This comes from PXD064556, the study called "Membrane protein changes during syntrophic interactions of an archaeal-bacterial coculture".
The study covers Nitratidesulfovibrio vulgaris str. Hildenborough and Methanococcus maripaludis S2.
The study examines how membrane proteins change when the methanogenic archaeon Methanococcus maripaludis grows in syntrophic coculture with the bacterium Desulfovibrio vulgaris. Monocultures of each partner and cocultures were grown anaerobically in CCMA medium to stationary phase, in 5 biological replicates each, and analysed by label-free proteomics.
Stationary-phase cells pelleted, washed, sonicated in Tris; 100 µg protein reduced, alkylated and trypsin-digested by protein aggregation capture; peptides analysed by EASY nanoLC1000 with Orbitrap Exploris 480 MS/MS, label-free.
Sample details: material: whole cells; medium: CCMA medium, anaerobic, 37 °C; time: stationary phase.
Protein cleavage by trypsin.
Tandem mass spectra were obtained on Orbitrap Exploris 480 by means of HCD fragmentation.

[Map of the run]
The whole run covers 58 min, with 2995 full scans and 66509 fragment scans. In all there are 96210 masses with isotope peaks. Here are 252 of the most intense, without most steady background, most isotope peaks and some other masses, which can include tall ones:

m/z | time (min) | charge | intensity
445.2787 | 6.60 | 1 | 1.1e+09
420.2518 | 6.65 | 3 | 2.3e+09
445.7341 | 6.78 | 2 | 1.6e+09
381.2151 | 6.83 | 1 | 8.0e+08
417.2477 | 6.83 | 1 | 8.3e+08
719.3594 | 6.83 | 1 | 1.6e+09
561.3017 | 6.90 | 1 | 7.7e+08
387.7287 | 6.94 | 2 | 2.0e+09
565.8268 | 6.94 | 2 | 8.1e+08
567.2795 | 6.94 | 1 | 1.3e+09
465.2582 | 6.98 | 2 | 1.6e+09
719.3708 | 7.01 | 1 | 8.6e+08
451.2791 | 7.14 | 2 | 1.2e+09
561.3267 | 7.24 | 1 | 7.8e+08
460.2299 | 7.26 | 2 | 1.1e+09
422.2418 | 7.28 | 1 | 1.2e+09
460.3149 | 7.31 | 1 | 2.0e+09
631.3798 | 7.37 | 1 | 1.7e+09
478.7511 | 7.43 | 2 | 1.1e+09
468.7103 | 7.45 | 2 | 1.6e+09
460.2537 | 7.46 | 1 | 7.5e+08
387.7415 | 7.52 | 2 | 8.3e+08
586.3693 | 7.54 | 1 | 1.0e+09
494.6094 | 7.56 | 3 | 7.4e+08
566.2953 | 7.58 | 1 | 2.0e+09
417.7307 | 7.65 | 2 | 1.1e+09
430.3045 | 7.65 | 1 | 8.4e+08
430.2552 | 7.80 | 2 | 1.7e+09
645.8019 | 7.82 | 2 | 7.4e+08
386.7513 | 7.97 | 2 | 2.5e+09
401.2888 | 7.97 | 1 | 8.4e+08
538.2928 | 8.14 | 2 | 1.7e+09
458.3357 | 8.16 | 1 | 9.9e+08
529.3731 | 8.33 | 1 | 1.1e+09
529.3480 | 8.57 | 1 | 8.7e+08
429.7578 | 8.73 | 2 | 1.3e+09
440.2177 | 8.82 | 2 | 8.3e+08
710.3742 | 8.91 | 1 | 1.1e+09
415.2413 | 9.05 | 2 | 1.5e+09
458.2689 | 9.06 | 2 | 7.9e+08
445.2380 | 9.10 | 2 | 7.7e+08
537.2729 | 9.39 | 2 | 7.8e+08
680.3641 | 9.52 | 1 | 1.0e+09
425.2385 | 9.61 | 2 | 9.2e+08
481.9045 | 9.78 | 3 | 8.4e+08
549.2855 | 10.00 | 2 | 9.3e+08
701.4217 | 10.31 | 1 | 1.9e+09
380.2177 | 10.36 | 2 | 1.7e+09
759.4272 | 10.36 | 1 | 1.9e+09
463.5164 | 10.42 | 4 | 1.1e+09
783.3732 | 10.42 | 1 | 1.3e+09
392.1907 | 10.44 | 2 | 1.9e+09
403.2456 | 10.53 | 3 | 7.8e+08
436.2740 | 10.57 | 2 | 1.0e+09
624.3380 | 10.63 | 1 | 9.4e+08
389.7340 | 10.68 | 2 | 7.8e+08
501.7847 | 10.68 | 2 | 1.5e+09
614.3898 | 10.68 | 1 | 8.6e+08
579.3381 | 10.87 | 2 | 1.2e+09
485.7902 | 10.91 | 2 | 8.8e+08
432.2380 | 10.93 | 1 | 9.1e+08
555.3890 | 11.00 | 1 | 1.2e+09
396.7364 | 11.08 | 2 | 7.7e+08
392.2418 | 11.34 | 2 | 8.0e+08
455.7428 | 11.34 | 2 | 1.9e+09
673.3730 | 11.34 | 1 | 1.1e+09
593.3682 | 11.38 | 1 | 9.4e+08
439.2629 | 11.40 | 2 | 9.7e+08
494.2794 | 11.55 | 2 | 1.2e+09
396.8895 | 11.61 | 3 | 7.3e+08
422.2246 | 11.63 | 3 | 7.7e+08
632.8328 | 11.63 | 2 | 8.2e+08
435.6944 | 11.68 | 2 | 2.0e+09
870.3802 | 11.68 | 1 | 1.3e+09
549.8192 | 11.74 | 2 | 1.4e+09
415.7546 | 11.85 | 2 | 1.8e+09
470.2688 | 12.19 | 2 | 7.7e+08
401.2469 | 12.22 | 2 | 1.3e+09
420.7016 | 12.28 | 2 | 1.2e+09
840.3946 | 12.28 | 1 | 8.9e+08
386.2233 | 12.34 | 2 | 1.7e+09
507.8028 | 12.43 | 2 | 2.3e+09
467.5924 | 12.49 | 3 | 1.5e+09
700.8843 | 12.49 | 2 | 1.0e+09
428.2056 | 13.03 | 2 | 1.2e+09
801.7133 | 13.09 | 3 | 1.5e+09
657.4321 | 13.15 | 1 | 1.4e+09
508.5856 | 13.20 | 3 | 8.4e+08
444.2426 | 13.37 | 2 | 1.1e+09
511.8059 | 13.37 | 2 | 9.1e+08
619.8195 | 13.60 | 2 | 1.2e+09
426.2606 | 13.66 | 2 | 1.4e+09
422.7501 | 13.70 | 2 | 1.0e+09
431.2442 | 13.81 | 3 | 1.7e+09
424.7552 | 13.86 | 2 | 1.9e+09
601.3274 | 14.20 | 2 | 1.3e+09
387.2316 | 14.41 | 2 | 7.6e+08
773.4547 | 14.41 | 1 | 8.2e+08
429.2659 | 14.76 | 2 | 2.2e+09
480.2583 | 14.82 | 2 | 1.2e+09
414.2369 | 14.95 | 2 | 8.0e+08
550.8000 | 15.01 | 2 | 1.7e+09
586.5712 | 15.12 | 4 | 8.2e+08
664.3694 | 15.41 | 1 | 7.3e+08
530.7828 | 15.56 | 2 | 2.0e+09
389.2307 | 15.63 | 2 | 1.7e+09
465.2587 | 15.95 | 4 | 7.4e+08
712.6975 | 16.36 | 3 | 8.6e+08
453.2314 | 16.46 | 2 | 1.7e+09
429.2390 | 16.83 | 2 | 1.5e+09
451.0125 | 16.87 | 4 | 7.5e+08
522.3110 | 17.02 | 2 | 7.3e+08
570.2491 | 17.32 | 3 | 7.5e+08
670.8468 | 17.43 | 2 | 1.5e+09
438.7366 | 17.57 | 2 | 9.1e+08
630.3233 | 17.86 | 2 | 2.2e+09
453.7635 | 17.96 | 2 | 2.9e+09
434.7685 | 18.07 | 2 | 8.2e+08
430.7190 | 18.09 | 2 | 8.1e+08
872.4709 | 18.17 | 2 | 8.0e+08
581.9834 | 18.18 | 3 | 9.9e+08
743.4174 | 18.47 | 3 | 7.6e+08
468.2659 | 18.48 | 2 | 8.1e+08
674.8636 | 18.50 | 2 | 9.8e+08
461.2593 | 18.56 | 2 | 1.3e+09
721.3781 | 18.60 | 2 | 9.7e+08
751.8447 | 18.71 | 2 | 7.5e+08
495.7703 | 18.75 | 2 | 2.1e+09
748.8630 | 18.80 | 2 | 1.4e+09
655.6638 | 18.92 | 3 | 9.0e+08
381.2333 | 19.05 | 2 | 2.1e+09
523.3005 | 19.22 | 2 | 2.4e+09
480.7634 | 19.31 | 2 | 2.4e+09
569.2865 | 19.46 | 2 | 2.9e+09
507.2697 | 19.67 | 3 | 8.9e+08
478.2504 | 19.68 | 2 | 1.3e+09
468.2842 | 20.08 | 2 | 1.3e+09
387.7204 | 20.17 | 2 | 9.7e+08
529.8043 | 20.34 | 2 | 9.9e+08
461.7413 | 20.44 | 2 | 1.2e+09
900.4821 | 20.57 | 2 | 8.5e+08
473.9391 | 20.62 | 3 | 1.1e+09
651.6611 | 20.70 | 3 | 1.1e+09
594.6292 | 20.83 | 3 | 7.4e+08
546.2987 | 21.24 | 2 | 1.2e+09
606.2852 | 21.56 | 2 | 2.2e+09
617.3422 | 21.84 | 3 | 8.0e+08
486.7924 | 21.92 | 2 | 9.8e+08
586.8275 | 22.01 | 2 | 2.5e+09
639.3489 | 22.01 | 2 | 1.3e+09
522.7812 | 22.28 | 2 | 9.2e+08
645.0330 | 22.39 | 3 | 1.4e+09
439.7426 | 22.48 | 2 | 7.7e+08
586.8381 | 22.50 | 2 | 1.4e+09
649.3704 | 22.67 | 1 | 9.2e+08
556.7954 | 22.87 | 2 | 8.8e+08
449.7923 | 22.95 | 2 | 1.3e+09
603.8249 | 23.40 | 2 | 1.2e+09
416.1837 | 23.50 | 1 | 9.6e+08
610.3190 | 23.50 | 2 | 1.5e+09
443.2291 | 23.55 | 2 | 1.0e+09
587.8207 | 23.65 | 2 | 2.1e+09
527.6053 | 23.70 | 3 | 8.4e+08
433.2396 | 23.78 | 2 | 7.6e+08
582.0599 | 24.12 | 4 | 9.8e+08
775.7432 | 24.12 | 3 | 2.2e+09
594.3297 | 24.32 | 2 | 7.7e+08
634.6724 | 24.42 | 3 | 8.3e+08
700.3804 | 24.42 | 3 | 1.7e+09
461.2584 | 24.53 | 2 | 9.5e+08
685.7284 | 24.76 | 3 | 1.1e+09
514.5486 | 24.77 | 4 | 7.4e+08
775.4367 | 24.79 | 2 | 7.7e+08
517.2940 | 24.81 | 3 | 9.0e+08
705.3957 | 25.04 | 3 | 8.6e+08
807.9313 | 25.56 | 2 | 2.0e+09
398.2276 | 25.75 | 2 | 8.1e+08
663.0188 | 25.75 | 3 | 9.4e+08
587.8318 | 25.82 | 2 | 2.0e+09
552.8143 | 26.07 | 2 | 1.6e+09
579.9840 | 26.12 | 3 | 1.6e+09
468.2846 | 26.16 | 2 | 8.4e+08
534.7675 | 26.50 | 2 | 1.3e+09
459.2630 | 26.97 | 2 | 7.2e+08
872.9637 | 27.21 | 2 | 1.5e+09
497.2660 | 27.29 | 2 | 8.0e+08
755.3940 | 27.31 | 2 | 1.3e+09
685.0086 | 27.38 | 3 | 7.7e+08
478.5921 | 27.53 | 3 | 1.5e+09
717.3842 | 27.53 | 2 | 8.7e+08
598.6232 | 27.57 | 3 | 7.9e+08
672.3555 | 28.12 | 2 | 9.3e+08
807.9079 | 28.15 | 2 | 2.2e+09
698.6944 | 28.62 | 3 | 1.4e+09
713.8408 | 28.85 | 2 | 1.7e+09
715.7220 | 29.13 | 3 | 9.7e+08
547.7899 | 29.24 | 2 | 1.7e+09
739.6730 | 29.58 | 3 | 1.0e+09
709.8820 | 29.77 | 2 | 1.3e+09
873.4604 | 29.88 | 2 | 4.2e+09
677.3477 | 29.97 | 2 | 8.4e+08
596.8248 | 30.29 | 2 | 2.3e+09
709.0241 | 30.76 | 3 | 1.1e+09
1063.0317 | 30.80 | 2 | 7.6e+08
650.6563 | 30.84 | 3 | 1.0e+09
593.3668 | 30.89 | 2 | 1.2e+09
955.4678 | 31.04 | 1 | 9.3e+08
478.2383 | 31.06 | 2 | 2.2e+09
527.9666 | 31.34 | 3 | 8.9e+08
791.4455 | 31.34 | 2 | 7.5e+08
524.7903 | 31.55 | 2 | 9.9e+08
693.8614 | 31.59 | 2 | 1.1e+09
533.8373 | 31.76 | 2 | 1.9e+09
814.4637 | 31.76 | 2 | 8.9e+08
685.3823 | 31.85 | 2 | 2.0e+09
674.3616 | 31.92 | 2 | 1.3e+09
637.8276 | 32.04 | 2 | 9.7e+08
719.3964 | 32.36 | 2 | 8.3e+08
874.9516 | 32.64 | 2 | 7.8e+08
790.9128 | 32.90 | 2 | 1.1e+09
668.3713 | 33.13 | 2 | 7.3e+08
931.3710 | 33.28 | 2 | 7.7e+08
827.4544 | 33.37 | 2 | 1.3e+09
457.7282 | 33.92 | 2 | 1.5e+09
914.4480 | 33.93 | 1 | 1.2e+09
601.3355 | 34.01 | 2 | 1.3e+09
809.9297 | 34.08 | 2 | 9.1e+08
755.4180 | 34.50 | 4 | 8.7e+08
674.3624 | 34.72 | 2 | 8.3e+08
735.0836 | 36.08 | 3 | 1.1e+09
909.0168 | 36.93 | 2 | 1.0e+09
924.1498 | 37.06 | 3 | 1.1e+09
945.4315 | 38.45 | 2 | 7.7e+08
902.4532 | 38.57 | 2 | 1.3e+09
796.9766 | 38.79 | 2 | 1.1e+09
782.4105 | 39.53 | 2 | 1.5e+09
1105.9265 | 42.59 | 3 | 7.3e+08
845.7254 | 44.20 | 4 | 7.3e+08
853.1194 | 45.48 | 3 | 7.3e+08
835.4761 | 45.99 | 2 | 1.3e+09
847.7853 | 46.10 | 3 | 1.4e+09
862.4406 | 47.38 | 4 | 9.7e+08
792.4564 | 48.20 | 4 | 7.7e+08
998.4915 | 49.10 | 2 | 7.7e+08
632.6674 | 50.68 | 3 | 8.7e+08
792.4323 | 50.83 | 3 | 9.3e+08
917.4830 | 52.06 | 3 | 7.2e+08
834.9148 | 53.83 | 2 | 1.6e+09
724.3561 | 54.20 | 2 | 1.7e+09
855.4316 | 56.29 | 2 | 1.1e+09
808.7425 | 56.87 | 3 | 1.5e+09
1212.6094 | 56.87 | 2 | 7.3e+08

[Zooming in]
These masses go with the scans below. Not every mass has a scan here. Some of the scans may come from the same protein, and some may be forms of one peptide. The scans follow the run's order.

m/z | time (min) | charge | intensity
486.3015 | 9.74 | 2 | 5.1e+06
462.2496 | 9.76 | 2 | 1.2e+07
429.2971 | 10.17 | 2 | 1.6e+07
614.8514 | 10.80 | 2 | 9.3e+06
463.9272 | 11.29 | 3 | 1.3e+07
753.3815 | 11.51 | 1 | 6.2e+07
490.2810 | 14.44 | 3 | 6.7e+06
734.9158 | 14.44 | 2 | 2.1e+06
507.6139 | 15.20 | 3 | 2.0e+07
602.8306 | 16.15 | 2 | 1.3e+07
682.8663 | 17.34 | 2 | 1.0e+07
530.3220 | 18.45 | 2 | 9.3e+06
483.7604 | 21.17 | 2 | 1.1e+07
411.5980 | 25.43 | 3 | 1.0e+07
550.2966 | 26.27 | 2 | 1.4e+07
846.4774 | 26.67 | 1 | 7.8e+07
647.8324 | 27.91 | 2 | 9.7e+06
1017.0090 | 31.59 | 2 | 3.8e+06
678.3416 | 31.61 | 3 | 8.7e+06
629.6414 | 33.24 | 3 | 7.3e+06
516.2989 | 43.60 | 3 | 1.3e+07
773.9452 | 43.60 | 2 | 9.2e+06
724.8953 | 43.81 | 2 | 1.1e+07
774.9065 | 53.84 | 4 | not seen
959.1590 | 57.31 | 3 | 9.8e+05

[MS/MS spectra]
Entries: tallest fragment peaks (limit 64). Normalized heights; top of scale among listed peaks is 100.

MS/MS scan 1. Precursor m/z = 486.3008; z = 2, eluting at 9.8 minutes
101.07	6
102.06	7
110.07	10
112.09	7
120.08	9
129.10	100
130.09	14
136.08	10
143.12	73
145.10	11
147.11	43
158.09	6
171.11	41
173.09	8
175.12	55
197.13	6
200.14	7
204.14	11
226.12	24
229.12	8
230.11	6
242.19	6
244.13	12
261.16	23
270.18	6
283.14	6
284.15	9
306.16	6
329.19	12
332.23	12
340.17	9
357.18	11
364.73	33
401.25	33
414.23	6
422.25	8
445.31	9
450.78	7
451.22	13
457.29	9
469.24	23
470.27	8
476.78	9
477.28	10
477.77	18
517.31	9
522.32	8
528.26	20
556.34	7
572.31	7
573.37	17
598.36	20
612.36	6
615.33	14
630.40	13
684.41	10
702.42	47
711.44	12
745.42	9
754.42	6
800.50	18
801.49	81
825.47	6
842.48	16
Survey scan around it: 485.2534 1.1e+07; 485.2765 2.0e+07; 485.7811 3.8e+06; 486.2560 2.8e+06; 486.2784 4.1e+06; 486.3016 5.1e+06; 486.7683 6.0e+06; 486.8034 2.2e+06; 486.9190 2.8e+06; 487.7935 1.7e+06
Peak annotations: 101.07 is Imm-Q, 102.06 is Imm-E, 129.10 is y1-H2O, 130.09 is y1-NH3, 143.12 is a2, 147.11 is y1, 171.11 is b2, 204.14 is y2, 242.19 is a3, 270.18 is b3, 332.23 is y3, 357.18 is int. VEQ, 401.25 is y7²⁺, 445.31 is y4, 450.78 is y8²⁺, 470.27 is int. VEQL, 556.34 is y5-NH3, 573.37 is y5, 684.41 is y6-H2O, 702.42 is y6, 801.49 is y7
What it could be: {"AVVEQLKGK": "99%"}
Source protein: UPF0210 protein MMP1427 (MMP1427, Q6LXC5, Methanococcus maripaludis) (or a close relative)

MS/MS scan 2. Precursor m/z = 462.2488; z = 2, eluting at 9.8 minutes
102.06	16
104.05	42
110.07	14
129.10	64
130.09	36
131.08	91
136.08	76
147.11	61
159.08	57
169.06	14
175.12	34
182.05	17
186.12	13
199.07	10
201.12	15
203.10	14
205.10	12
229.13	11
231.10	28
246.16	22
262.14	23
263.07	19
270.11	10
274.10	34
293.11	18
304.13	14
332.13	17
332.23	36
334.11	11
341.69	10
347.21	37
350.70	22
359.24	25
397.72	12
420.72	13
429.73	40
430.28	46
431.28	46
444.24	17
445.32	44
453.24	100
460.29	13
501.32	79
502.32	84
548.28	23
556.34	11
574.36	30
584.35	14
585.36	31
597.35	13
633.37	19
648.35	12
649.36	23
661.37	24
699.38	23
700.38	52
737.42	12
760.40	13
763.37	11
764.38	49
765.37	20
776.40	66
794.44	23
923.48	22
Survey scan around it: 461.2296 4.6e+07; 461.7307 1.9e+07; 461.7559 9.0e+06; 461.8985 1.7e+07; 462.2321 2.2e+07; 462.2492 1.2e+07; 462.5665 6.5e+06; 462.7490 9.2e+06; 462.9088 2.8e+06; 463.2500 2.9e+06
Peak annotations: 102.06 is a1, 129.10 is y1-H2O, 130.09 is y1-NH3, 136.08 is Imm-Y, 147.11 is y1, 159.08 is a2, 169.06 is b2-H2O, 332.23 is y3, 397.72 is y7²⁺, 445.32 is y4, 453.24 is parent-H2O²⁺, 556.34 is y5-H2O, 574.36 is y5, 737.42 is y6, 794.44 is y7, 923.48 is parent
What it could be: {"EGYELGKK": "99%"}
Source protein: 2-oxoglutarate synthase subunit KorA (MMP0306, Q6M0G5, Methanococcus maripaludis)
Likely interfering peptide: SADM[Oxidation]AALAR/2 at m/z 461.23, with 175.12 is y1, 246.16 is y2, 274.10 is b3, 359.24 is y3, 501.32 is y5, 648.35 is y6, 763.37 is y7

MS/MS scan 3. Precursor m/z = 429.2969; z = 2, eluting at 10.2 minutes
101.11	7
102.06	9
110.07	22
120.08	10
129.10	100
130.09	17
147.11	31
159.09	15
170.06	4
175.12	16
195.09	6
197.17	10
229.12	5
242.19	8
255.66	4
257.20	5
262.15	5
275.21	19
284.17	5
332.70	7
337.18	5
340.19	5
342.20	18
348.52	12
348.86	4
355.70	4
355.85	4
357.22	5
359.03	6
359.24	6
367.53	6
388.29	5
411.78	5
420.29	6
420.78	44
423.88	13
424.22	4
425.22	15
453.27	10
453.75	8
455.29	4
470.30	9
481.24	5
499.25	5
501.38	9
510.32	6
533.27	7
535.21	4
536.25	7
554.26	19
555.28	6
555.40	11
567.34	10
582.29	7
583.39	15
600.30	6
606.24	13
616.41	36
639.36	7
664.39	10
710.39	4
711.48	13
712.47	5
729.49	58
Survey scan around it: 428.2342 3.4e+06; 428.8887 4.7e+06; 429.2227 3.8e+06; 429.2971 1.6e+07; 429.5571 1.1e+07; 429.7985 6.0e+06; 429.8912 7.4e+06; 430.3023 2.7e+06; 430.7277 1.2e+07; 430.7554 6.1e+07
Peak annotations: 101.11 is a1, 129.10 is y1-H2O, 130.09 is y1-NH3, 147.11 is y1, 242.19 is b2, 257.20 is y2-H2O, 275.21 is y2, 340.19 is b3-NH3, 342.20 is int. LDL, 357.22 is b3, 388.29 is y3, 420.29 is parent-H2O²⁺, 420.78 is parent-NH3²⁺, 453.27 is b4-NH3, 455.29 is int. LDLI, 470.30 is b4, 501.38 is y4, 583.39 is b5, 616.41 is y5, 711.48 is b6, 729.49 is y6
What it could be: {"KLDLIKK": "98%"}
Source protein: 2-oxoglutarate synthase subunit KorA (MMP0306, Q6M0G5, Methanococcus maripaludis)

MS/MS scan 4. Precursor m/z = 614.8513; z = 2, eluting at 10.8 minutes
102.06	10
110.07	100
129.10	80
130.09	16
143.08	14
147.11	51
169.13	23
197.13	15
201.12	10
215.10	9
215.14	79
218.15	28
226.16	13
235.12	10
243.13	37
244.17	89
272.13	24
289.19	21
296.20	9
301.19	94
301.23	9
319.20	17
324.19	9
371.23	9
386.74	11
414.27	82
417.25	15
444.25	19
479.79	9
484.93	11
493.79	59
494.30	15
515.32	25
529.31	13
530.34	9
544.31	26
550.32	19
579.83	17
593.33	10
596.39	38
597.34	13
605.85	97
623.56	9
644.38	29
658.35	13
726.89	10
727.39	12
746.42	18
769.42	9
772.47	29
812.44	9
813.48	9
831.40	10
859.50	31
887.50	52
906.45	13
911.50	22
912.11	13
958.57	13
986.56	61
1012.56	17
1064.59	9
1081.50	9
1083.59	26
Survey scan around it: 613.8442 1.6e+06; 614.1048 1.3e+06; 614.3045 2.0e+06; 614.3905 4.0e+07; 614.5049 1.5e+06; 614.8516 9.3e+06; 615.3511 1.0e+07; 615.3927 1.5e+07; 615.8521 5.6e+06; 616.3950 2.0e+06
Peak annotations: 102.06 is a1, 129.10 is y1-H2O, 130.09 is y1-NH3, 143.08 is int. AA, 147.11 is y1, 201.12 is y2-NH3, 215.10 is int. VD, 215.14 is a2, 218.15 is y2, 243.13 is b2, 289.19 is y3, 324.19 is b3-H2O, 386.74 is y7²⁺, 417.25 is y4, 444.25 is y8²⁺, 493.79 is y9²⁺, 530.34 is y5, 550.32 is y10²⁺, 605.85 is parent-H2O²⁺, 644.38 is y6, 772.47 is y7, 812.44 is b7, 887.50 is y8, 986.56 is y9, 1064.59 is b10-H2O
What it could be: {"EIVDKNIQAAK": "99%"}
Source protein: 2-oxoglutarate synthase subunit KorA (MMP0306, Q6M0G5, Methanococcus maripaludis)

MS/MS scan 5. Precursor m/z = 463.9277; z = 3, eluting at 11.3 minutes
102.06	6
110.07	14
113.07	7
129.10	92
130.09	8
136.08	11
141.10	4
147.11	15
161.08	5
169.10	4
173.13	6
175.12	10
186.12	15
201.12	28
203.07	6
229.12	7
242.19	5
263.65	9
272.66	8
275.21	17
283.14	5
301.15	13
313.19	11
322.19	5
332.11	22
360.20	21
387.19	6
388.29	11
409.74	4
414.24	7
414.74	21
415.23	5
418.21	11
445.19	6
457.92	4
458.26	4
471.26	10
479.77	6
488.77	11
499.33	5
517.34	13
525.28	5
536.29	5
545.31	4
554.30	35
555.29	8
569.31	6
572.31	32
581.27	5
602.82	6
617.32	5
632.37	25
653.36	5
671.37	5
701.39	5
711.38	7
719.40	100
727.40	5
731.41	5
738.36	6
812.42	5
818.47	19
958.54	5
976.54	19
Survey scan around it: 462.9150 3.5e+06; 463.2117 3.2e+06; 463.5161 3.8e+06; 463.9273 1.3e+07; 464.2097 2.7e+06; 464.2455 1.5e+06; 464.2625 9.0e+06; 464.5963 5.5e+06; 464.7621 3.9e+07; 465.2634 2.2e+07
Peak annotations: 102.06 is Imm-E, 129.10 is y1-H2O, 130.09 is y1-NH3, 147.11 is y1, 169.10 is b2-NH3, 173.13 is int. TV-CO, 186.12 is b2, 201.12 is int. TV, 203.07 is int. SD, 229.12 is int. DI, 242.19 is int. IK, 275.21 is y2, 283.14 is b3-H2O, 301.15 is b3, 332.11 is int. SDE, 360.20 is y6²⁺, 387.19 is int. DIGT, 388.29 is y3, 409.74 is y7²⁺, 414.24 is b4, 457.92 is parent-H2O³⁺, 458.26 is parent-NH3³⁺, 471.26 is b5, 479.77 is y9-H2O²⁺, 488.77 is y9²⁺, 499.33 is y4-H2O, 517.34 is y4, 545.31 is y10²⁺, 554.30 is b6-H2O, 572.31 is b6, 602.82 is y11²⁺, 632.37 is y5, 653.36 is b7-H2O, 671.37 is b7, 701.39 is y6-H2O, 719.40 is y6, 818.47 is y7, 958.54 is y9-H2O, 976.54 is y9
What it could be: {"GKDIGTVSDEIKK": "99%"}
Source protein: UPF0210 protein MMP1427 (MMP1427, Q6LXC5, Methanococcus maripaludis) (or a close relative)

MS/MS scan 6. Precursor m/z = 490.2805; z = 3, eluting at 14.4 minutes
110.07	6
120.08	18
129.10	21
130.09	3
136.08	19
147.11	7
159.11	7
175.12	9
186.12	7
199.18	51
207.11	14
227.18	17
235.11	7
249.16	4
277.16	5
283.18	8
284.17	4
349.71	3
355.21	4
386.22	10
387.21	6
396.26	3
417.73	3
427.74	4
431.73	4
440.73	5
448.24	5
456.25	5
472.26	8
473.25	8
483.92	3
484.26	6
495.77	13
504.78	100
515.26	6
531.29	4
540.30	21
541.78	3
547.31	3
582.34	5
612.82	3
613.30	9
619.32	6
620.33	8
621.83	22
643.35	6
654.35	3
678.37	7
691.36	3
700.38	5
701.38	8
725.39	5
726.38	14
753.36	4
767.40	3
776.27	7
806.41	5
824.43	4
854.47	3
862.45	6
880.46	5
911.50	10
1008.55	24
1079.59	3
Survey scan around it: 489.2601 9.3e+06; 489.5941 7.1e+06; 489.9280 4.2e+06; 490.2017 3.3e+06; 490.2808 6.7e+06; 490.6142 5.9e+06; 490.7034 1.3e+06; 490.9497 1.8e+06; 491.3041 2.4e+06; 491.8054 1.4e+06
Peak annotations: 110.07 is Imm-H, 129.10 is y1-H2O, 130.09 is y1-NH3, 136.08 is Imm-Y, 147.11 is y1, 186.12 is int. GK, 199.18 is a2, 207.11 is int. YA-CO, 227.18 is b2, 235.11 is int. YA, 249.16 is int. IY-CO, 277.16 is int. IY, 283.18 is int. PGK, 284.17 is y2, 355.21 is y3, 396.26 is int. PGKI, 427.74 is y7²⁺, 456.25 is y8²⁺, 484.26 is y4, 495.77 is y9-H2O²⁺, 504.78 is y9²⁺, 531.29 is y10-H2O²⁺, 540.30 is y10²⁺, 612.82 is y11-H2O²⁺, 613.30 is y5, 621.83 is y11²⁺, 654.35 is int. PGKIEE, 678.37 is y12²⁺, 726.38 is y6, 854.47 is y7, 911.50 is y8, 1008.55 is y9, 1079.59 is y10
What it could be: {"IIYAPGKIEEAHK": "99%"}
Source protein: 2-oxoglutarate synthase subunit KorA (MMP0306, Q6M0G5, Methanococcus maripaludis)
Likely interfering peptide: RVSEFFGKEPNR/3 at m/z 489.26, with 175.12 is y1, 386.22 is y3, 472.26 is b4, 515.26 is y4, 619.32 is b5, 700.38 is y6

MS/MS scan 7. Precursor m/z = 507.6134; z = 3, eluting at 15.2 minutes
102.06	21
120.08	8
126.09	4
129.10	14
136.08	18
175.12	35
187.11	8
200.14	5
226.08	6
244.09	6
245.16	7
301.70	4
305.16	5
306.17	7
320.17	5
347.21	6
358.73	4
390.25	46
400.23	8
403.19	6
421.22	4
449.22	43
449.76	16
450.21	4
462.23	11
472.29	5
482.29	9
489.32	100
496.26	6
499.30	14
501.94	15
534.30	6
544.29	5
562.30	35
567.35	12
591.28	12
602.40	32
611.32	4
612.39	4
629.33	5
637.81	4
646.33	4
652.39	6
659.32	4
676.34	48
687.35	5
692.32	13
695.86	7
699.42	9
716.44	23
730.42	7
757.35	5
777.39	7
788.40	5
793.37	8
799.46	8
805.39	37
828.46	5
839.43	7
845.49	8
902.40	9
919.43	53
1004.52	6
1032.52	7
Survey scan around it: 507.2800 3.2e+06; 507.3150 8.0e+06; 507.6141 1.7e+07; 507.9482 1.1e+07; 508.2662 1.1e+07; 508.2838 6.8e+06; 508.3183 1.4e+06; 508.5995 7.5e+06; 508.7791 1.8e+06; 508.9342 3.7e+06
Peak annotations: 102.06 is Imm-E, 136.08 is Imm-Y, 175.12 is y1, 187.11 is int. VS, 226.08 is int. NE-H2O, 244.09 is int. NE, 245.16 is y4²⁺, 301.70 is y5²⁺, 320.17 is b2, 358.73 is y6²⁺, 390.25 is y3, 403.19 is b6²⁺, 421.22 is a3, 449.22 is b3, 472.29 is y4-NH3, 489.32 is y4, 501.94 is parent-NH3³⁺, 534.30 is a4, 544.29 is b4-H2O, 562.30 is b4, 602.40 is y5, 659.32 is b5-NH3, 676.34 is b5, 699.42 is y6-NH3, 716.44 is y6, 777.39 is a6, 805.39 is b6, 828.46 is y7-NH3, 845.49 is y7, 902.40 is b7-NH3, 919.43 is b7, 1004.52 is a8, 1032.52 is b8
What it could be: {"RYEINENIVSKR": "50%", "RYELNENIVSKR": "50%"}
Source protein: 2-oxoglutarate synthase subunit KorA (MMP0306, Q6M0G5, Methanococcus maripaludis)
Likely interfering peptide: KVEPLYTTEDATR/3 at m/z 508.27, with 347.21 is y3, 462.23 is y4, 567.35 is b5, 591.28 is y5, 692.32 is y6, 730.42 is b6, 793.37 is y7

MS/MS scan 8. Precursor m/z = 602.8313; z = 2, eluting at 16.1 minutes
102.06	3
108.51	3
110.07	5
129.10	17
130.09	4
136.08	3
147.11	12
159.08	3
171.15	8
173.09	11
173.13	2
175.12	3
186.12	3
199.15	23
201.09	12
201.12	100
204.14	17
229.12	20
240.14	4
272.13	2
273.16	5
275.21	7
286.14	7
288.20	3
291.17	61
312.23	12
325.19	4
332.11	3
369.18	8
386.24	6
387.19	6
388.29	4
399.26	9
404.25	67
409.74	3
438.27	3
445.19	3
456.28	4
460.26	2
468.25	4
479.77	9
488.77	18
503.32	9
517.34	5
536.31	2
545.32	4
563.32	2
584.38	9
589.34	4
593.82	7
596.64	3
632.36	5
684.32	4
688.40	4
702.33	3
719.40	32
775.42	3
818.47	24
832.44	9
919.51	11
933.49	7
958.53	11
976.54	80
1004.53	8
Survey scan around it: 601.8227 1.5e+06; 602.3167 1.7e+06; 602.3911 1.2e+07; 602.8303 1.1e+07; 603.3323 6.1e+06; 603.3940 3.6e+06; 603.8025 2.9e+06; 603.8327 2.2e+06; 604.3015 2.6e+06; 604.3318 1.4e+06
Against scan 5, this peptide measures about 185.11 Da lighter. Shared peaks include scan 5's y4, y5, y6, y7, y7²⁺, y9, y9²⁺ and y10²⁺. Moved by the same mass: scan 5's b4 to 229.12 (b2 here), b5 to 286.14 (b3 here), b6 to 387.19 (b4 here).
Peak annotations: 102.06 is Imm-E, 129.10 is y1-H2O, 130.09 is y1-NH3, 147.11 is y1, 159.08 is int. GT, 201.12 is a2, 229.12 is b2, 275.21 is y2, 286.14 is b3, 332.11 is int. SDE, 369.18 is b4-H2O, 387.19 is b4, 388.29 is y3, 409.74 is y7²⁺, 445.19 is int. SDEI, 460.26 is y8²⁺, 468.25 is b5-H2O, 479.77 is y9-H2O²⁺, 488.77 is y9²⁺, 517.34 is y4, 536.31 is y10-H2O²⁺, 545.32 is y10²⁺, 593.82 is parent-H2O²⁺, 632.36 is y5, 719.40 is y6, 818.47 is y7, 919.51 is y8, 958.53 is y9-H2O, 976.54 is y9
What it could be: {"DIGTVSDEIKK": "99%"}
Source protein: UPF0210 protein MMP1427 (MMP1427, Q6LXC5, Methanococcus maripaludis) (or a close relative)
Likely interfering peptide: AEATGDESIAIK/2 at m/z 602.81, with 201.09 is b2, 272.13 is b3, 775.42 is y7, 832.44 is y8, 933.49 is y9, 1004.53 is y10

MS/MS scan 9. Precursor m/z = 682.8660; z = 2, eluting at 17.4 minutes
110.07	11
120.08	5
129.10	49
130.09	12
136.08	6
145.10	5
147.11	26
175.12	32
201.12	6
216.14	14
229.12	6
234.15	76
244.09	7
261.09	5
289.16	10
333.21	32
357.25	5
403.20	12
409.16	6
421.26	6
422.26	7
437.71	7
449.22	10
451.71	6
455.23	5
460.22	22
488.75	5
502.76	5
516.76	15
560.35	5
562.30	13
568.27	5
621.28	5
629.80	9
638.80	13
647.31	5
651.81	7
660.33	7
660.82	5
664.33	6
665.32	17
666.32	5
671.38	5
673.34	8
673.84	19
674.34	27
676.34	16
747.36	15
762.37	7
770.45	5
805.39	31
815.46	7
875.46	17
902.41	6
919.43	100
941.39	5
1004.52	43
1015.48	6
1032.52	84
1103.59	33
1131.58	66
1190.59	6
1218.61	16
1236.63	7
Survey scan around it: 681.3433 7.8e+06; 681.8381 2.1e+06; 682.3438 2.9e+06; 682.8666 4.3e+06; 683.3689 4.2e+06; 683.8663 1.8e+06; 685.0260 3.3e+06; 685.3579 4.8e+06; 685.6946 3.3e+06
Peak annotations: 129.10 is y1-H2O, 130.09 is y1-NH3, 136.08 is Imm-Y, 147.11 is y1, 216.14 is y2-H2O, 234.15 is y2, 244.09 is int. NE, 333.21 is y3, 403.20 is b6²⁺, 449.22 is b3, 451.71 is b7-NH3²⁺, 460.22 is b7²⁺, 516.76 is b8²⁺, 560.35 is y5, 562.30 is b4, 671.38 is y6-H2O, 676.34 is b5, 805.39 is b6, 902.41 is b7-NH3, 919.43 is b7, 1004.52 is a8, 1015.48 is b8-NH3, 1032.52 is b8, 1103.59 is a9, 1131.58 is b9, 1218.61 is b10
What it could be: {"RYEINENIVSK": "50%", "RYELNENIVSK": "50%"}
Source protein: 2-oxoglutarate synthase subunit KorA (MMP0306, Q6M0G5, Methanococcus maripaludis)

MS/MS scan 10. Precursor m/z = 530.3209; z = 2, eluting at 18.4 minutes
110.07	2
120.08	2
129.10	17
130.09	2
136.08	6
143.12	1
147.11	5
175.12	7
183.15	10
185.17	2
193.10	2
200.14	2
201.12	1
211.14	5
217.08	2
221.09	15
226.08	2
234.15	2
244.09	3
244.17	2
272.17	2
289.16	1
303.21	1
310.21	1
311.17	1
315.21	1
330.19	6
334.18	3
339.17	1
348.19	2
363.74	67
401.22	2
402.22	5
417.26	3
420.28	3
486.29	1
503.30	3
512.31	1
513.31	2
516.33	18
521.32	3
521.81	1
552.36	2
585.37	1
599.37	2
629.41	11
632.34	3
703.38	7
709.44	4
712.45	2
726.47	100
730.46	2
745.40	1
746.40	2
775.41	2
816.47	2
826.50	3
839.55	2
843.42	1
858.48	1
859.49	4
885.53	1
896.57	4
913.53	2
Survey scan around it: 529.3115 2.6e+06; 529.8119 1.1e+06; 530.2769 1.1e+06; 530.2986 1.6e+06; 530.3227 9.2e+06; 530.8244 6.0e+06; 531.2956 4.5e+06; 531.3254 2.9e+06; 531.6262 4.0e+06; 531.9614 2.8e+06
Peak annotations: 136.08 is Imm-Y, 175.12 is y1, 183.15 is int. IP-CO, 193.10 is a2, 211.14 is int. IP, 221.09 is b2, 303.21 is y2, 310.21 is int. PIV, 315.21 is y5²⁺, 334.18 is b3, 363.74 is y6²⁺, 417.26 is y3, 420.28 is y7²⁺, 516.33 is y4, 521.32 is parent-H2O²⁺, 521.81 is parent-NH3²⁺, 552.36 is int. PIVNK, 629.41 is y5, 709.44 is y6-NH3, 726.47 is y6, 839.55 is y7, 896.57 is y8
What it could be: {"YGIPIVNKR": "99%"}
Source protein: UPF0210 protein MMP1427 (MMP1427, Q6LXC5, Methanococcus maripaludis) (or a close relative)

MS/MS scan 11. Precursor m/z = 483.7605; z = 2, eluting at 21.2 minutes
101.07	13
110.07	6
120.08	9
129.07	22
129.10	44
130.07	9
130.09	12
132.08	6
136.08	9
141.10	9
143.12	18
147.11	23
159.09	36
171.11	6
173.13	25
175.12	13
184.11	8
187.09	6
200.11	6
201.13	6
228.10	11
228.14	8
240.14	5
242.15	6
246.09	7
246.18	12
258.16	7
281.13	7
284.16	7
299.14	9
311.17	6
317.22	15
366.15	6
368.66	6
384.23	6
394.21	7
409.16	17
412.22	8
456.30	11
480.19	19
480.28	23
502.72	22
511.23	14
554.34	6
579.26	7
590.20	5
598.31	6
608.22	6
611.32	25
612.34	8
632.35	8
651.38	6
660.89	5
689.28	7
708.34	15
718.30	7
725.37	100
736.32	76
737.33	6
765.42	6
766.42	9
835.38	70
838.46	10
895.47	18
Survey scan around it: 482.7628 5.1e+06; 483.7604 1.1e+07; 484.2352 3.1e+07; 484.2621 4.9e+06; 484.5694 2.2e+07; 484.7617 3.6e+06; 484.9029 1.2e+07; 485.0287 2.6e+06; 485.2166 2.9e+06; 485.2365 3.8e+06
Peak annotations: 101.07 is a2, 129.07 is b2, 129.10 is y1-H2O, 130.09 is y1-NH3, 136.08 is Imm-Y, 147.11 is y1, 242.15 is b3, 246.18 is y2, 317.22 is y3, 366.15 is int. MYA, 409.16 is int. NMY, 480.19 is int. NMYA, 480.28 is y4, 611.32 is y5, 708.34 is y6-NH3, 725.37 is y6, 838.46 is y7, 895.47 is y8
What it could be: {"AGINMYAVK": "99%"}
Source protein: UPF0210 protein MMP1427 (MMP1427, Q6LXC5, Methanococcus maripaludis) (or a close relative)

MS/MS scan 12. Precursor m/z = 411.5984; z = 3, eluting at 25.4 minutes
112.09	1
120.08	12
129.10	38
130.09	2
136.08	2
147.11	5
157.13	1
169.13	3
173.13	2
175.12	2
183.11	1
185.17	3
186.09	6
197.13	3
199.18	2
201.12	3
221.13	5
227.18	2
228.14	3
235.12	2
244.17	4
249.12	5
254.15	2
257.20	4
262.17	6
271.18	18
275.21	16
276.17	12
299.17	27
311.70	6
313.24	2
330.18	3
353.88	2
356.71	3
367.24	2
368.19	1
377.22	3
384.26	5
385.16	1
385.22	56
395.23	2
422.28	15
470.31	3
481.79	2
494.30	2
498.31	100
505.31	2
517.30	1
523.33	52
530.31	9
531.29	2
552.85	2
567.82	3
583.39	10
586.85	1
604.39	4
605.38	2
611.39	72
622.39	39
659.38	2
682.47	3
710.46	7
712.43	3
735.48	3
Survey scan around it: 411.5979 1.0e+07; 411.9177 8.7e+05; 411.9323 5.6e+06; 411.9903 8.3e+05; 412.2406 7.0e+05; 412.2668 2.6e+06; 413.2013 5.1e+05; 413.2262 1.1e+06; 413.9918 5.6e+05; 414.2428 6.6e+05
Peak annotations: 112.09 is Imm-R-NH3, 120.08 is Imm-F, 129.10 is y1-H2O, 130.09 is y1-NH3, 147.11 is y1, 173.13 is int. VT-CO, 183.11 is int. VT-H2O, 199.18 is int. LL-CO, 201.12 is int. VT, 221.13 is int. TF-CO, 227.18 is int. LL, 249.12 is int. TF, 257.20 is y2-H2O, 262.17 is y4²⁺, 275.21 is y2, 276.17 is int. FK, 311.70 is y5²⁺, 368.19 is b3-NH3, 377.22 is int. TFK, 385.22 is b3, 422.28 is y3, 470.31 is a4, 498.31 is b4, 505.31 is y4-H2O, 523.33 is y4, 583.39 is a5, 604.39 is y5-H2O, 611.39 is b5, 622.39 is y5, 682.47 is a6, 710.46 is b6, 735.48 is y6
What it could be: {"RIDLLVTFKK": "50%", "RLDLLVTFKK": "50%"}
Source protein: 2-oxoglutarate synthase subunit KorA (MMP0306, Q6M0G5, Methanococcus maripaludis)

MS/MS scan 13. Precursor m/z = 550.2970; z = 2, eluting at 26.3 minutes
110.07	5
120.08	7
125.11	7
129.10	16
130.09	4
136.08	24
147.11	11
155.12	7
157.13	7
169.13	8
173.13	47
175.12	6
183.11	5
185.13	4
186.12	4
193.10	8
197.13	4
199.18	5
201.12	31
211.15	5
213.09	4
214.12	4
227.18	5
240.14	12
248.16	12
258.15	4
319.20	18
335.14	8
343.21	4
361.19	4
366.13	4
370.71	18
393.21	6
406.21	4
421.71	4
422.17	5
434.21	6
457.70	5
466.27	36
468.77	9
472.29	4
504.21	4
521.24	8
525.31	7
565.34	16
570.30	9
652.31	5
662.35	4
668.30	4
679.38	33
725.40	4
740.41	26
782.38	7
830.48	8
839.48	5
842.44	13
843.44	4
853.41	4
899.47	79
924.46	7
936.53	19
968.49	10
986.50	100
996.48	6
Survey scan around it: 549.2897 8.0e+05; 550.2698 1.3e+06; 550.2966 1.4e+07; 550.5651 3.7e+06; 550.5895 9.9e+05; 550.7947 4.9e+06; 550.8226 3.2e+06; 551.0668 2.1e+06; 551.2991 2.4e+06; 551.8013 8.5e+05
Peak annotations: 120.08 is Imm-F, 129.10 is y1-H2O, 130.09 is y1-NH3, 136.08 is Imm-Y, 147.11 is y1, 173.13 is a2, 183.11 is b2-H2O, 186.12 is int. NV-CO, 201.12 is b2, 214.12 is int. NV, 240.14 is b3-H2O, 248.16 is y2, 258.15 is b3, 319.20 is y3, 335.14 is int. GYN, 361.19 is int. NVF, 422.17 is int. SGYN, 434.21 is int. GYNV, 466.27 is y4, 565.34 is y5, 679.38 is y6, 842.44 is y7, 899.47 is y8, 968.49 is y9-H2O, 986.50 is y9
What it could be: {"LSGYNVFATK": "99%"}
Source protein: 2-oxoglutarate synthase subunit KorA (MMP0306, Q6M0G5, Methanococcus maripaludis)
Likely interfering peptide: LDRGQPDAALILPVPGKDAPR/4 at m/z 550.56, with 175.12 is y1, 343.21 is y3, 570.30 is b5, 740.41 is y7, 782.38 is b7, 839.48 is y8, 924.46 is b9, 936.53 is y9

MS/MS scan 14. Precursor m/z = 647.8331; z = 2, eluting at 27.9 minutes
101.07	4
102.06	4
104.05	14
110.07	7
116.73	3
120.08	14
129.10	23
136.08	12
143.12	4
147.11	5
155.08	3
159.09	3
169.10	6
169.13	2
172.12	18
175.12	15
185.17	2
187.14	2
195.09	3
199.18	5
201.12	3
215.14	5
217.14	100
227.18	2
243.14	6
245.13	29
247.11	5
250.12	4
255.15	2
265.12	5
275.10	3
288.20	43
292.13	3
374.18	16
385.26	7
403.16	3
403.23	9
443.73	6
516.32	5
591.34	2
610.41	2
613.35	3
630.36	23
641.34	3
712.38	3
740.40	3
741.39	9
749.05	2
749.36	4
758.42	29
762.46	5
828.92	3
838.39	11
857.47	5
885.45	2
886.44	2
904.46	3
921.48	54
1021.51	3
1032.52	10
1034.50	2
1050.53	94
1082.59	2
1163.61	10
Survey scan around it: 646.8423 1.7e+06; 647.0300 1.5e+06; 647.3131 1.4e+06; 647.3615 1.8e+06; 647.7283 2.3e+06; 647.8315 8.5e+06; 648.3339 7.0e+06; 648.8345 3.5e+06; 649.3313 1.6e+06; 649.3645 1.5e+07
Peak annotations: 101.07 is Imm-Q, 102.06 is Imm-E, 104.05 is Imm-M, 136.08 is Imm-Y, 175.12 is y1, 215.14 is int. IE-CO, 217.14 is a2, 243.14 is int. IE, 245.13 is b2, 288.20 is y2, 292.13 is int. YQ, 374.18 is b3, 403.23 is y3, 516.32 is y4, 630.36 is y5, 740.40 is y6-H2O, 741.39 is y6-NH3, 758.42 is y6, 904.46 is y7-NH3, 921.48 is y7, 1032.52 is y8-H2O, 1050.53 is y8, 1163.61 is y9
What it could be: {"MIEYQNLDIR": "99%"}
Source protein: UPF0210 protein MMP1427 (MMP1427, Q6LXC5, Methanococcus maripaludis) (or a close relative)

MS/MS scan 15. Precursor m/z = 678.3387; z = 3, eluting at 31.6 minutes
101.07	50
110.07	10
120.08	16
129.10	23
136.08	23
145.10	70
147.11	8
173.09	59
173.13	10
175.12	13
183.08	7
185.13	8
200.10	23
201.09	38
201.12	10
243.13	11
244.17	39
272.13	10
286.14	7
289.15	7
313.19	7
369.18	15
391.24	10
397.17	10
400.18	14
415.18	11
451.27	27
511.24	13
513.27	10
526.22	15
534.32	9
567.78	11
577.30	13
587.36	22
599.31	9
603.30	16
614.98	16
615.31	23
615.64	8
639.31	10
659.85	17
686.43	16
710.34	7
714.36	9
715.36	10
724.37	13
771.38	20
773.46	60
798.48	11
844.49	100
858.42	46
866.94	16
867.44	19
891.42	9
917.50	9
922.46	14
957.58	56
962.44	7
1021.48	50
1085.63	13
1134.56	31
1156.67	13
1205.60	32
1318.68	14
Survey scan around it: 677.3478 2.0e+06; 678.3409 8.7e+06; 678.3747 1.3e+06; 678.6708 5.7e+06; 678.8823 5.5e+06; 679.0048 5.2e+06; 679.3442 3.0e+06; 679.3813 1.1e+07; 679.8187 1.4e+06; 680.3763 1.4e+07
Peak annotations: 101.07 is Imm-Q, 110.07 is Imm-H, 120.08 is Imm-F, 129.10 is y1-H2O, 136.08 is Imm-Y, 145.10 is a2, 147.11 is y1, 173.09 is b2, 185.13 is int. LA, 200.10 is int. AQ, 243.13 is int. LE, 244.17 is y2, 286.14 is int. GDL, 289.15 is y5²⁺, 391.24 is y3, 415.18 is int. GDLE, 511.24 is y9²⁺, 567.78 is y10²⁺, 577.30 is y5, 603.30 is y11²⁺, 659.85 is y12²⁺, 714.36 is y6, 715.36 is y13-H2O²⁺, 724.37 is y13²⁺, 771.38 is y7, 858.42 is y8, 922.46 is y17-NH3²⁺, 1021.48 is y9, 1134.56 is y10, 1205.60 is y11, 1318.68 is y12
What it could be: {"TAQGDLELALYSGHGEFPK": "99%"}
Source protein: 2-oxoglutarate synthase subunit KorA (MMP0306, Q6M0G5, Methanococcus maripaludis)

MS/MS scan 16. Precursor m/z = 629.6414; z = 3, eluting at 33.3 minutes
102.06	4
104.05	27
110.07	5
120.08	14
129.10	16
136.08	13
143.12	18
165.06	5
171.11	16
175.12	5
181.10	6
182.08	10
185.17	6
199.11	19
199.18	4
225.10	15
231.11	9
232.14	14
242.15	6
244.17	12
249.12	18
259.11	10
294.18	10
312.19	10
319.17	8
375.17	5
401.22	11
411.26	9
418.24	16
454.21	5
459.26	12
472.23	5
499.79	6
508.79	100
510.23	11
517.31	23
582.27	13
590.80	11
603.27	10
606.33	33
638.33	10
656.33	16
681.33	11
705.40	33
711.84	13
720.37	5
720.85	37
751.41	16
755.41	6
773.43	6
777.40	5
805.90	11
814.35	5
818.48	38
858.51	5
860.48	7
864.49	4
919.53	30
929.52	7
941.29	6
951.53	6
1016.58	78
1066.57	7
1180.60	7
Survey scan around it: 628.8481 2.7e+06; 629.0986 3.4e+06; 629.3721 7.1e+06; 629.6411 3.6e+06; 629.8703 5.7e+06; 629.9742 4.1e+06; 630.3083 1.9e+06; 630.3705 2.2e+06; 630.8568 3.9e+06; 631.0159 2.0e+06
Peak annotations: 102.06 is a1, 104.05 is Imm-M, 120.08 is Imm-F, 136.08 is Imm-Y, 175.12 is y1, 232.14 is y2, 249.12 is a2, 259.11 is b2-H2O, 510.23 is y4, 590.80 is y10²⁺, 638.33 is y5, 656.33 is y11²⁺, 711.84 is y12-H2O²⁺, 720.85 is y12²⁺, 751.41 is y6, 777.40 is y13²⁺, 805.90 is y14²⁺, 864.49 is y7, 951.53 is y8, 1066.57 is y9, 1180.60 is y10
What it could be: {"EFGIEMNDSILKYDGR": "99%"}
Source protein: 2-oxoglutarate synthase subunit KorA (MMP0306, Q6M0G5, Methanococcus maripaludis)
Likely interfering peptide: SHSAAGAVIDFAKDKGVDLIVVGSR/4 at m/z 628.85, with 225.10 is b2, 319.17 is y3, 418.24 is y4, 454.21 is b5, 517.31 is y5, 582.27 is b7, 681.33 is b8, 858.51 is y8

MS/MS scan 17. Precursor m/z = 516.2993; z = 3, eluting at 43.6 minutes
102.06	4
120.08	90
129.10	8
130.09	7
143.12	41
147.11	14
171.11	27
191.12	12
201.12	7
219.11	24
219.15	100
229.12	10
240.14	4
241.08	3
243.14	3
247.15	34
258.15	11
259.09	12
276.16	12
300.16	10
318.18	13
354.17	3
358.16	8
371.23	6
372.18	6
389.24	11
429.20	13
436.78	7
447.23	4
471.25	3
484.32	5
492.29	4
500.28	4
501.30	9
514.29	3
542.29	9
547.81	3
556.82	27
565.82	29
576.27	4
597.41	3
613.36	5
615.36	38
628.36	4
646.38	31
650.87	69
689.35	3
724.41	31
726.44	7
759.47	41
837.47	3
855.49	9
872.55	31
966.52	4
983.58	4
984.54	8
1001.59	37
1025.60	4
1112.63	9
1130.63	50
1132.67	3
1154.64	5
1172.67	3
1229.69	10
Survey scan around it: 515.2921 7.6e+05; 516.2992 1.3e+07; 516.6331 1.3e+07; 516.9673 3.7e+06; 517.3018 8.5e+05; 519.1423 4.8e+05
Peak annotations: 102.06 is Imm-E, 120.08 is Imm-F, 129.10 is y1-H2O, 130.09 is y1-NH3, 143.12 is int. AV-CO, 147.11 is y1, 171.11 is int. AV, 191.12 is int. FA-CO, 201.12 is int. VE-CO, 219.11 is int. FA, 219.15 is a2, 229.12 is int. VE, 241.08 is int. EE-H2O, 243.14 is int. EL, 247.15 is b2, 258.15 is y2-H2O, 259.09 is int. EE, 276.16 is y2, 300.16 is int. AVE, 318.18 is b3, 354.17 is int. EEL-H2O, 358.16 is int. VEE, 371.23 is y3-H2O, 372.18 is int. EEL, 389.24 is y3, 429.20 is int. AVEE, 436.78 is y7²⁺, 447.23 is int. FAVE, 471.25 is int. VEEL, 484.32 is int. LIEK, 492.29 is y8-H2O²⁺, 501.30 is y8²⁺, 556.82 is y9-H2O²⁺, 565.82 is y9²⁺, 615.36 is y10²⁺, 628.36 is y5-H2O, 646.38 is y5, 650.87 is y11²⁺, 724.41 is y12²⁺, 759.47 is y6, 872.55 is y7, 983.58 is y8-H2O, 1001.59 is y8, 1112.63 is y9-H2O, 1130.63 is y9, 1229.69 is y10
What it could be: {"VFAVEELIEKIEK": "50%", "VFAVEEIIEKIEK": "50%"}
Source protein: 2-oxoglutarate synthase subunit KorA (MMP0306, Q6M0G5, Methanococcus maripaludis)

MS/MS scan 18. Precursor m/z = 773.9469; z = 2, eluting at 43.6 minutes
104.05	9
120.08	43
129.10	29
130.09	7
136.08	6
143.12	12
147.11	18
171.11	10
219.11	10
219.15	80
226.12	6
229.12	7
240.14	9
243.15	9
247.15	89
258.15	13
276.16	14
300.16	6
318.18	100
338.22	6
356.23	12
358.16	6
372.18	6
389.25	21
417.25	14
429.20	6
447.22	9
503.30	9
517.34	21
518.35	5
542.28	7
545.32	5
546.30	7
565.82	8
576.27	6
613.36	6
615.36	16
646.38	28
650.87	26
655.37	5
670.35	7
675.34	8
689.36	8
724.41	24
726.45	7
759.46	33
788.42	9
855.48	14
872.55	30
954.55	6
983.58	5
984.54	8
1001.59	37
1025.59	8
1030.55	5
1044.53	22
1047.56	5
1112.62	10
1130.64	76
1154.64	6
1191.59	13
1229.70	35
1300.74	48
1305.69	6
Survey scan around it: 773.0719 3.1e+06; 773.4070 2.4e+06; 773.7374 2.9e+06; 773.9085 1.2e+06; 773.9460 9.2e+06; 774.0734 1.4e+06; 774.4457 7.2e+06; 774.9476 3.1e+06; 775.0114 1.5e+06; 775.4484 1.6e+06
Peak annotations: 120.08 is Imm-F, 129.10 is y1-H2O, 130.09 is y1-NH3, 143.12 is int. AV-CO, 147.11 is y1, 171.11 is int. AV, 219.11 is int. FA, 219.15 is a2, 229.12 is int. VE, 247.15 is b2, 258.15 is y2-H2O, 276.16 is y2, 300.16 is int. AVE, 318.18 is b3, 358.16 is int. VEE, 372.18 is int. EEL, 417.25 is b4, 429.20 is int. AVEE, 447.22 is int. FAVE, 517.34 is y4, 565.82 is y9²⁺, 615.36 is y10²⁺, 646.38 is y5, 650.87 is y11²⁺, 675.34 is b6, 724.41 is y12²⁺, 759.46 is y6, 788.42 is b7, 872.55 is y7, 983.58 is y8-H2O, 1001.59 is y8, 1030.55 is b9, 1112.62 is y9-H2O, 1130.64 is y9, 1229.70 is y10, 1300.74 is y11
What it could be: {"VFAVEELIEKIEK": "50%", "VFAVEEIIEKIEK": "50%"}
Source protein: 2-oxoglutarate synthase subunit KorA (MMP0306, Q6M0G5, Methanococcus maripaludis)

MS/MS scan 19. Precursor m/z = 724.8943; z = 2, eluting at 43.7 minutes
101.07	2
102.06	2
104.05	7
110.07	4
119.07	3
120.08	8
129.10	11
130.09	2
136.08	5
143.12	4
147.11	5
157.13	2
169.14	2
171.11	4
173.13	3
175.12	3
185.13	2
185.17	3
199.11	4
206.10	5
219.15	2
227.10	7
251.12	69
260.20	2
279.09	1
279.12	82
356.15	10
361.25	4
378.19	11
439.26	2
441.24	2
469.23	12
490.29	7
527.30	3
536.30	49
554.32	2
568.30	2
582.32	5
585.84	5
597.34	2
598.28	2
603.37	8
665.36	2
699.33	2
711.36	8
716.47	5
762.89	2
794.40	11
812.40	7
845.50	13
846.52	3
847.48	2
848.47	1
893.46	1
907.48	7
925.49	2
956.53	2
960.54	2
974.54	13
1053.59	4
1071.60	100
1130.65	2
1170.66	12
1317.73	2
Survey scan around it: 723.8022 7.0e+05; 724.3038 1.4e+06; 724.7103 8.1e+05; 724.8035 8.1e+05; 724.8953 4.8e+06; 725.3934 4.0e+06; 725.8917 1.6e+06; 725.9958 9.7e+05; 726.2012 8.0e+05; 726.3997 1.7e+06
Peak annotations: 102.06 is Imm-E, 104.05 is Imm-M, 120.08 is Imm-F, 129.10 is y1-H2O, 130.09 is y1-NH3, 147.11 is y1, 199.11 is int. PE-CO, 227.10 is int. PE, 251.12 is a2, 260.20 is y2, 279.12 is b2, 356.15 is int. PEE, 361.25 is y3, 378.19 is b3, 469.23 is int. PEEI, 490.29 is y4, 527.30 is y9-H2O²⁺, 536.30 is y9²⁺, 582.32 is int. PEEII, 585.84 is y10²⁺, 603.37 is y5, 711.36 is int. PEEIIE, 845.50 is y7, 956.53 is y8-H2O, 974.54 is y8, 1053.59 is y9-H2O, 1071.60 is y9, 1170.66 is y10, 1317.73 is y11
What it could be: {"MFVPEEIIETIK": "99%"}
Source protein: UPF0210 protein MMP1427 (MMP1427, Q6LXC5, Methanococcus maripaludis)

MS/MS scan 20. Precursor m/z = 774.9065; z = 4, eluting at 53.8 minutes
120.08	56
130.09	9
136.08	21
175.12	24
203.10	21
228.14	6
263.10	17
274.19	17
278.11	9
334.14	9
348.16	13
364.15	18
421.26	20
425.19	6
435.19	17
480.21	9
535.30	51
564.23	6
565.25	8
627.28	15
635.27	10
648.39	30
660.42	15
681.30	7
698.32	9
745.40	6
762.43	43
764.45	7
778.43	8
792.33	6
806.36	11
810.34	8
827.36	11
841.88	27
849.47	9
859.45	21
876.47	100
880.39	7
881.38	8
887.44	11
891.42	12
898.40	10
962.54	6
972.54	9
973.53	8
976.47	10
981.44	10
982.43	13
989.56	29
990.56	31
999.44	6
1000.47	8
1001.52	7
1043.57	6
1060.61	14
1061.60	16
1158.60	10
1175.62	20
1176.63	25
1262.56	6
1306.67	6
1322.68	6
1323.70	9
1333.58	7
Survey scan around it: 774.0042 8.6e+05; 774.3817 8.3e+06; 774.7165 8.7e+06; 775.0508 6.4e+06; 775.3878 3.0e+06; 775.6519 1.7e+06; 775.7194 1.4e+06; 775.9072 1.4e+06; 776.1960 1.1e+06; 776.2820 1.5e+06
Peak annotations: none made
What it could be: none found
Some peaks fit a peptide that may have been co-isolated: TTYNFAEATFDALNNLNFVR/3 at m/z 774.38, with 203.10 is b2, 274.19 is y2, 480.21 is b4, 535.30 is y4, 627.28 is b5, 648.39 is y5, 698.32 is b6, 762.43 is y6, 827.36 is b7, 876.47 is y7, 989.56 is y8, 999.44 is b9, 1175.62 is y10, 1322.68 is y11

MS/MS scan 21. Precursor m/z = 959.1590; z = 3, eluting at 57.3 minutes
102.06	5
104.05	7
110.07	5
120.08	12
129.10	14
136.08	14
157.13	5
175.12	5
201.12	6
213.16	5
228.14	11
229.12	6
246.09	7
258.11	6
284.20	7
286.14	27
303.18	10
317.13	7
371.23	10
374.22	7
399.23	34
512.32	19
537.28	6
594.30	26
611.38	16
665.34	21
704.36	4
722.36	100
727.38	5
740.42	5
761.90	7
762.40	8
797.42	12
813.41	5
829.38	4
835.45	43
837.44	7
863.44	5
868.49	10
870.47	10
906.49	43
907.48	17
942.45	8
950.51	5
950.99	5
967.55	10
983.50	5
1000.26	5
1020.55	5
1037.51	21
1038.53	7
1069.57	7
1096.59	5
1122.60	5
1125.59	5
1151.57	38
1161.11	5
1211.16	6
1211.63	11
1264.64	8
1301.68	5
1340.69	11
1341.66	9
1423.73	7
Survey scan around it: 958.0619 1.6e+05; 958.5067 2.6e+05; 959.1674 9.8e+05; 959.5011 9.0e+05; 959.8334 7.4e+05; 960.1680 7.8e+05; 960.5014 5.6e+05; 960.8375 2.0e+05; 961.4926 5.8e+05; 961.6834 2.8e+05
Peak annotations: 102.06 is Imm-E, 104.05 is Imm-M, 136.08 is Imm-Y, 175.12 is y1, 201.12 is a2, 213.16 is int. IV, 228.14 is int. QV, 229.12 is b2, 246.09 is int. NM, 258.11 is int. EQ, 284.20 is int. LGI, 286.14 is b3, 303.18 is y3, 317.13 is int. NMA, 371.23 is a4, 374.22 is y4, 399.23 is b4, 512.32 is b5, 537.28 is y5, 594.30 is y6, 611.38 is b6, 665.34 is y7, 722.36 is y8, 740.42 is b7, 835.45 is y9, 868.49 is b8, 906.49 is y10, 950.51 is b9-NH3, 967.55 is b9, 1037.51 is y11, 1096.59 is b10, 1151.57 is y12, 1211.63 is b11, 1264.64 is y13
What it could be: {"DLGIIVEQVEDEISAINMAIGAGYAGAR": "99%"}
Source protein: 2-oxoglutarate synthase subunit KorA (MMP0306, Q6M0G5, Methanococcus maripaludis)

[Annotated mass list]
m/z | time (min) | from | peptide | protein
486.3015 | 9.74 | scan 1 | AVVEQLKGK | MMP1427 (or a close relative)
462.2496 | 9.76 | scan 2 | EGYELGKK | 2-oxoglutarate synthase subunit KorA (Q6M0G5)
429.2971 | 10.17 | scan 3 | KLDLIKK | 2-oxoglutarate synthase subunit KorA (Q6M0G5)
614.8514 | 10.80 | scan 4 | EIVDKNIQAAK | 2-oxoglutarate synthase subunit KorA (Q6M0G5)
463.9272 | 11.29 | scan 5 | GKDIGTVSDEIKK | MMP1427 (or a close relative)
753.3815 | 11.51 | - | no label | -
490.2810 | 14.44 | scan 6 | IIYAPGKIEEAHK | 2-oxoglutarate synthase subunit KorA (Q6M0G5)
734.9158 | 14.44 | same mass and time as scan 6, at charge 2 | IIYAPGKIEEAHK | 2-oxoglutarate synthase subunit KorA (Q6M0G5)
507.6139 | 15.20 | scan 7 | RYEINENIVSKR (I or L uncertain) | 2-oxoglutarate synthase subunit KorA (Q6M0G5)
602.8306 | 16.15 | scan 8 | DIGTVSDEIKK | MMP1427 (or a close relative)
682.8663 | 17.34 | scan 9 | RYEINENIVSK (I or L uncertain) | 2-oxoglutarate synthase subunit KorA (Q6M0G5)
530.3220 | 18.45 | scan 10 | YGIPIVNKR | MMP1427 (or a close relative)
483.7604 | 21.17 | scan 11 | AGINMYAVK | MMP1427 (or a close relative)
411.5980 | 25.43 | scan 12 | RIDLLVTFKK (I or L uncertain) | 2-oxoglutarate synthase subunit KorA (Q6M0G5)
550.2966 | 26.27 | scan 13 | LSGYNVFATK | 2-oxoglutarate synthase subunit KorA (Q6M0G5)
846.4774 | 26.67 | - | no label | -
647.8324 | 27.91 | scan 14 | MIEYQNLDIR | MMP1427 (or a close relative)
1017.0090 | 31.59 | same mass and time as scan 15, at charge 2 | TAQGDLELALYSGHGEFPK | 2-oxoglutarate synthase subunit KorA (Q6M0G5)
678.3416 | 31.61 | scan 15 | TAQGDLELALYSGHGEFPK | 2-oxoglutarate synthase subunit KorA (Q6M0G5)
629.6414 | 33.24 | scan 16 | EFGIEMNDSILKYDGR | 2-oxoglutarate synthase subunit KorA (Q6M0G5)
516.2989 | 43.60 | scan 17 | VFAVEELIEKIEK (I or L uncertain) | 2-oxoglutarate synthase subunit KorA (Q6M0G5)
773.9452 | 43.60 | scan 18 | VFAVEELIEKIEK (I or L uncertain) | 2-oxoglutarate synthase subunit KorA (Q6M0G5)
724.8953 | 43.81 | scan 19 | MFVPEEIIETIK | MMP1427
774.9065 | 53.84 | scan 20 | no label | -
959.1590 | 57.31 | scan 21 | DLGIIVEQVEDEISAINMAIGAGYAGAR | 2-oxoglutarate synthase subunit KorA (Q6M0G5)

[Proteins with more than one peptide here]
- Scans 1, 5, 8, 10, 11, 14 and 19: 7 peptides of UPF0210 protein MMP1427 (MMP1427, Q6LXC5, Methanococcus maripaludis). These scans cover residues 1-22, 67-75, 163-171 and 232-251 of its 458 residues. 6 of the peptides could also come from a close relative.
- Scans 2, 3, 4, 6, 7, 9, 12, 13, 15, 16, 17, 18 and 21: 12 peptides of 2-oxoglutarate synthase subunit KorA (MMP0306, Q6M0G5, Methanococcus maripaludis). These scans cover residues 32-41, 69-78, 162-180, 242-269, 314-345, 399-410, 450-456 and 538-566 of its 570 residues.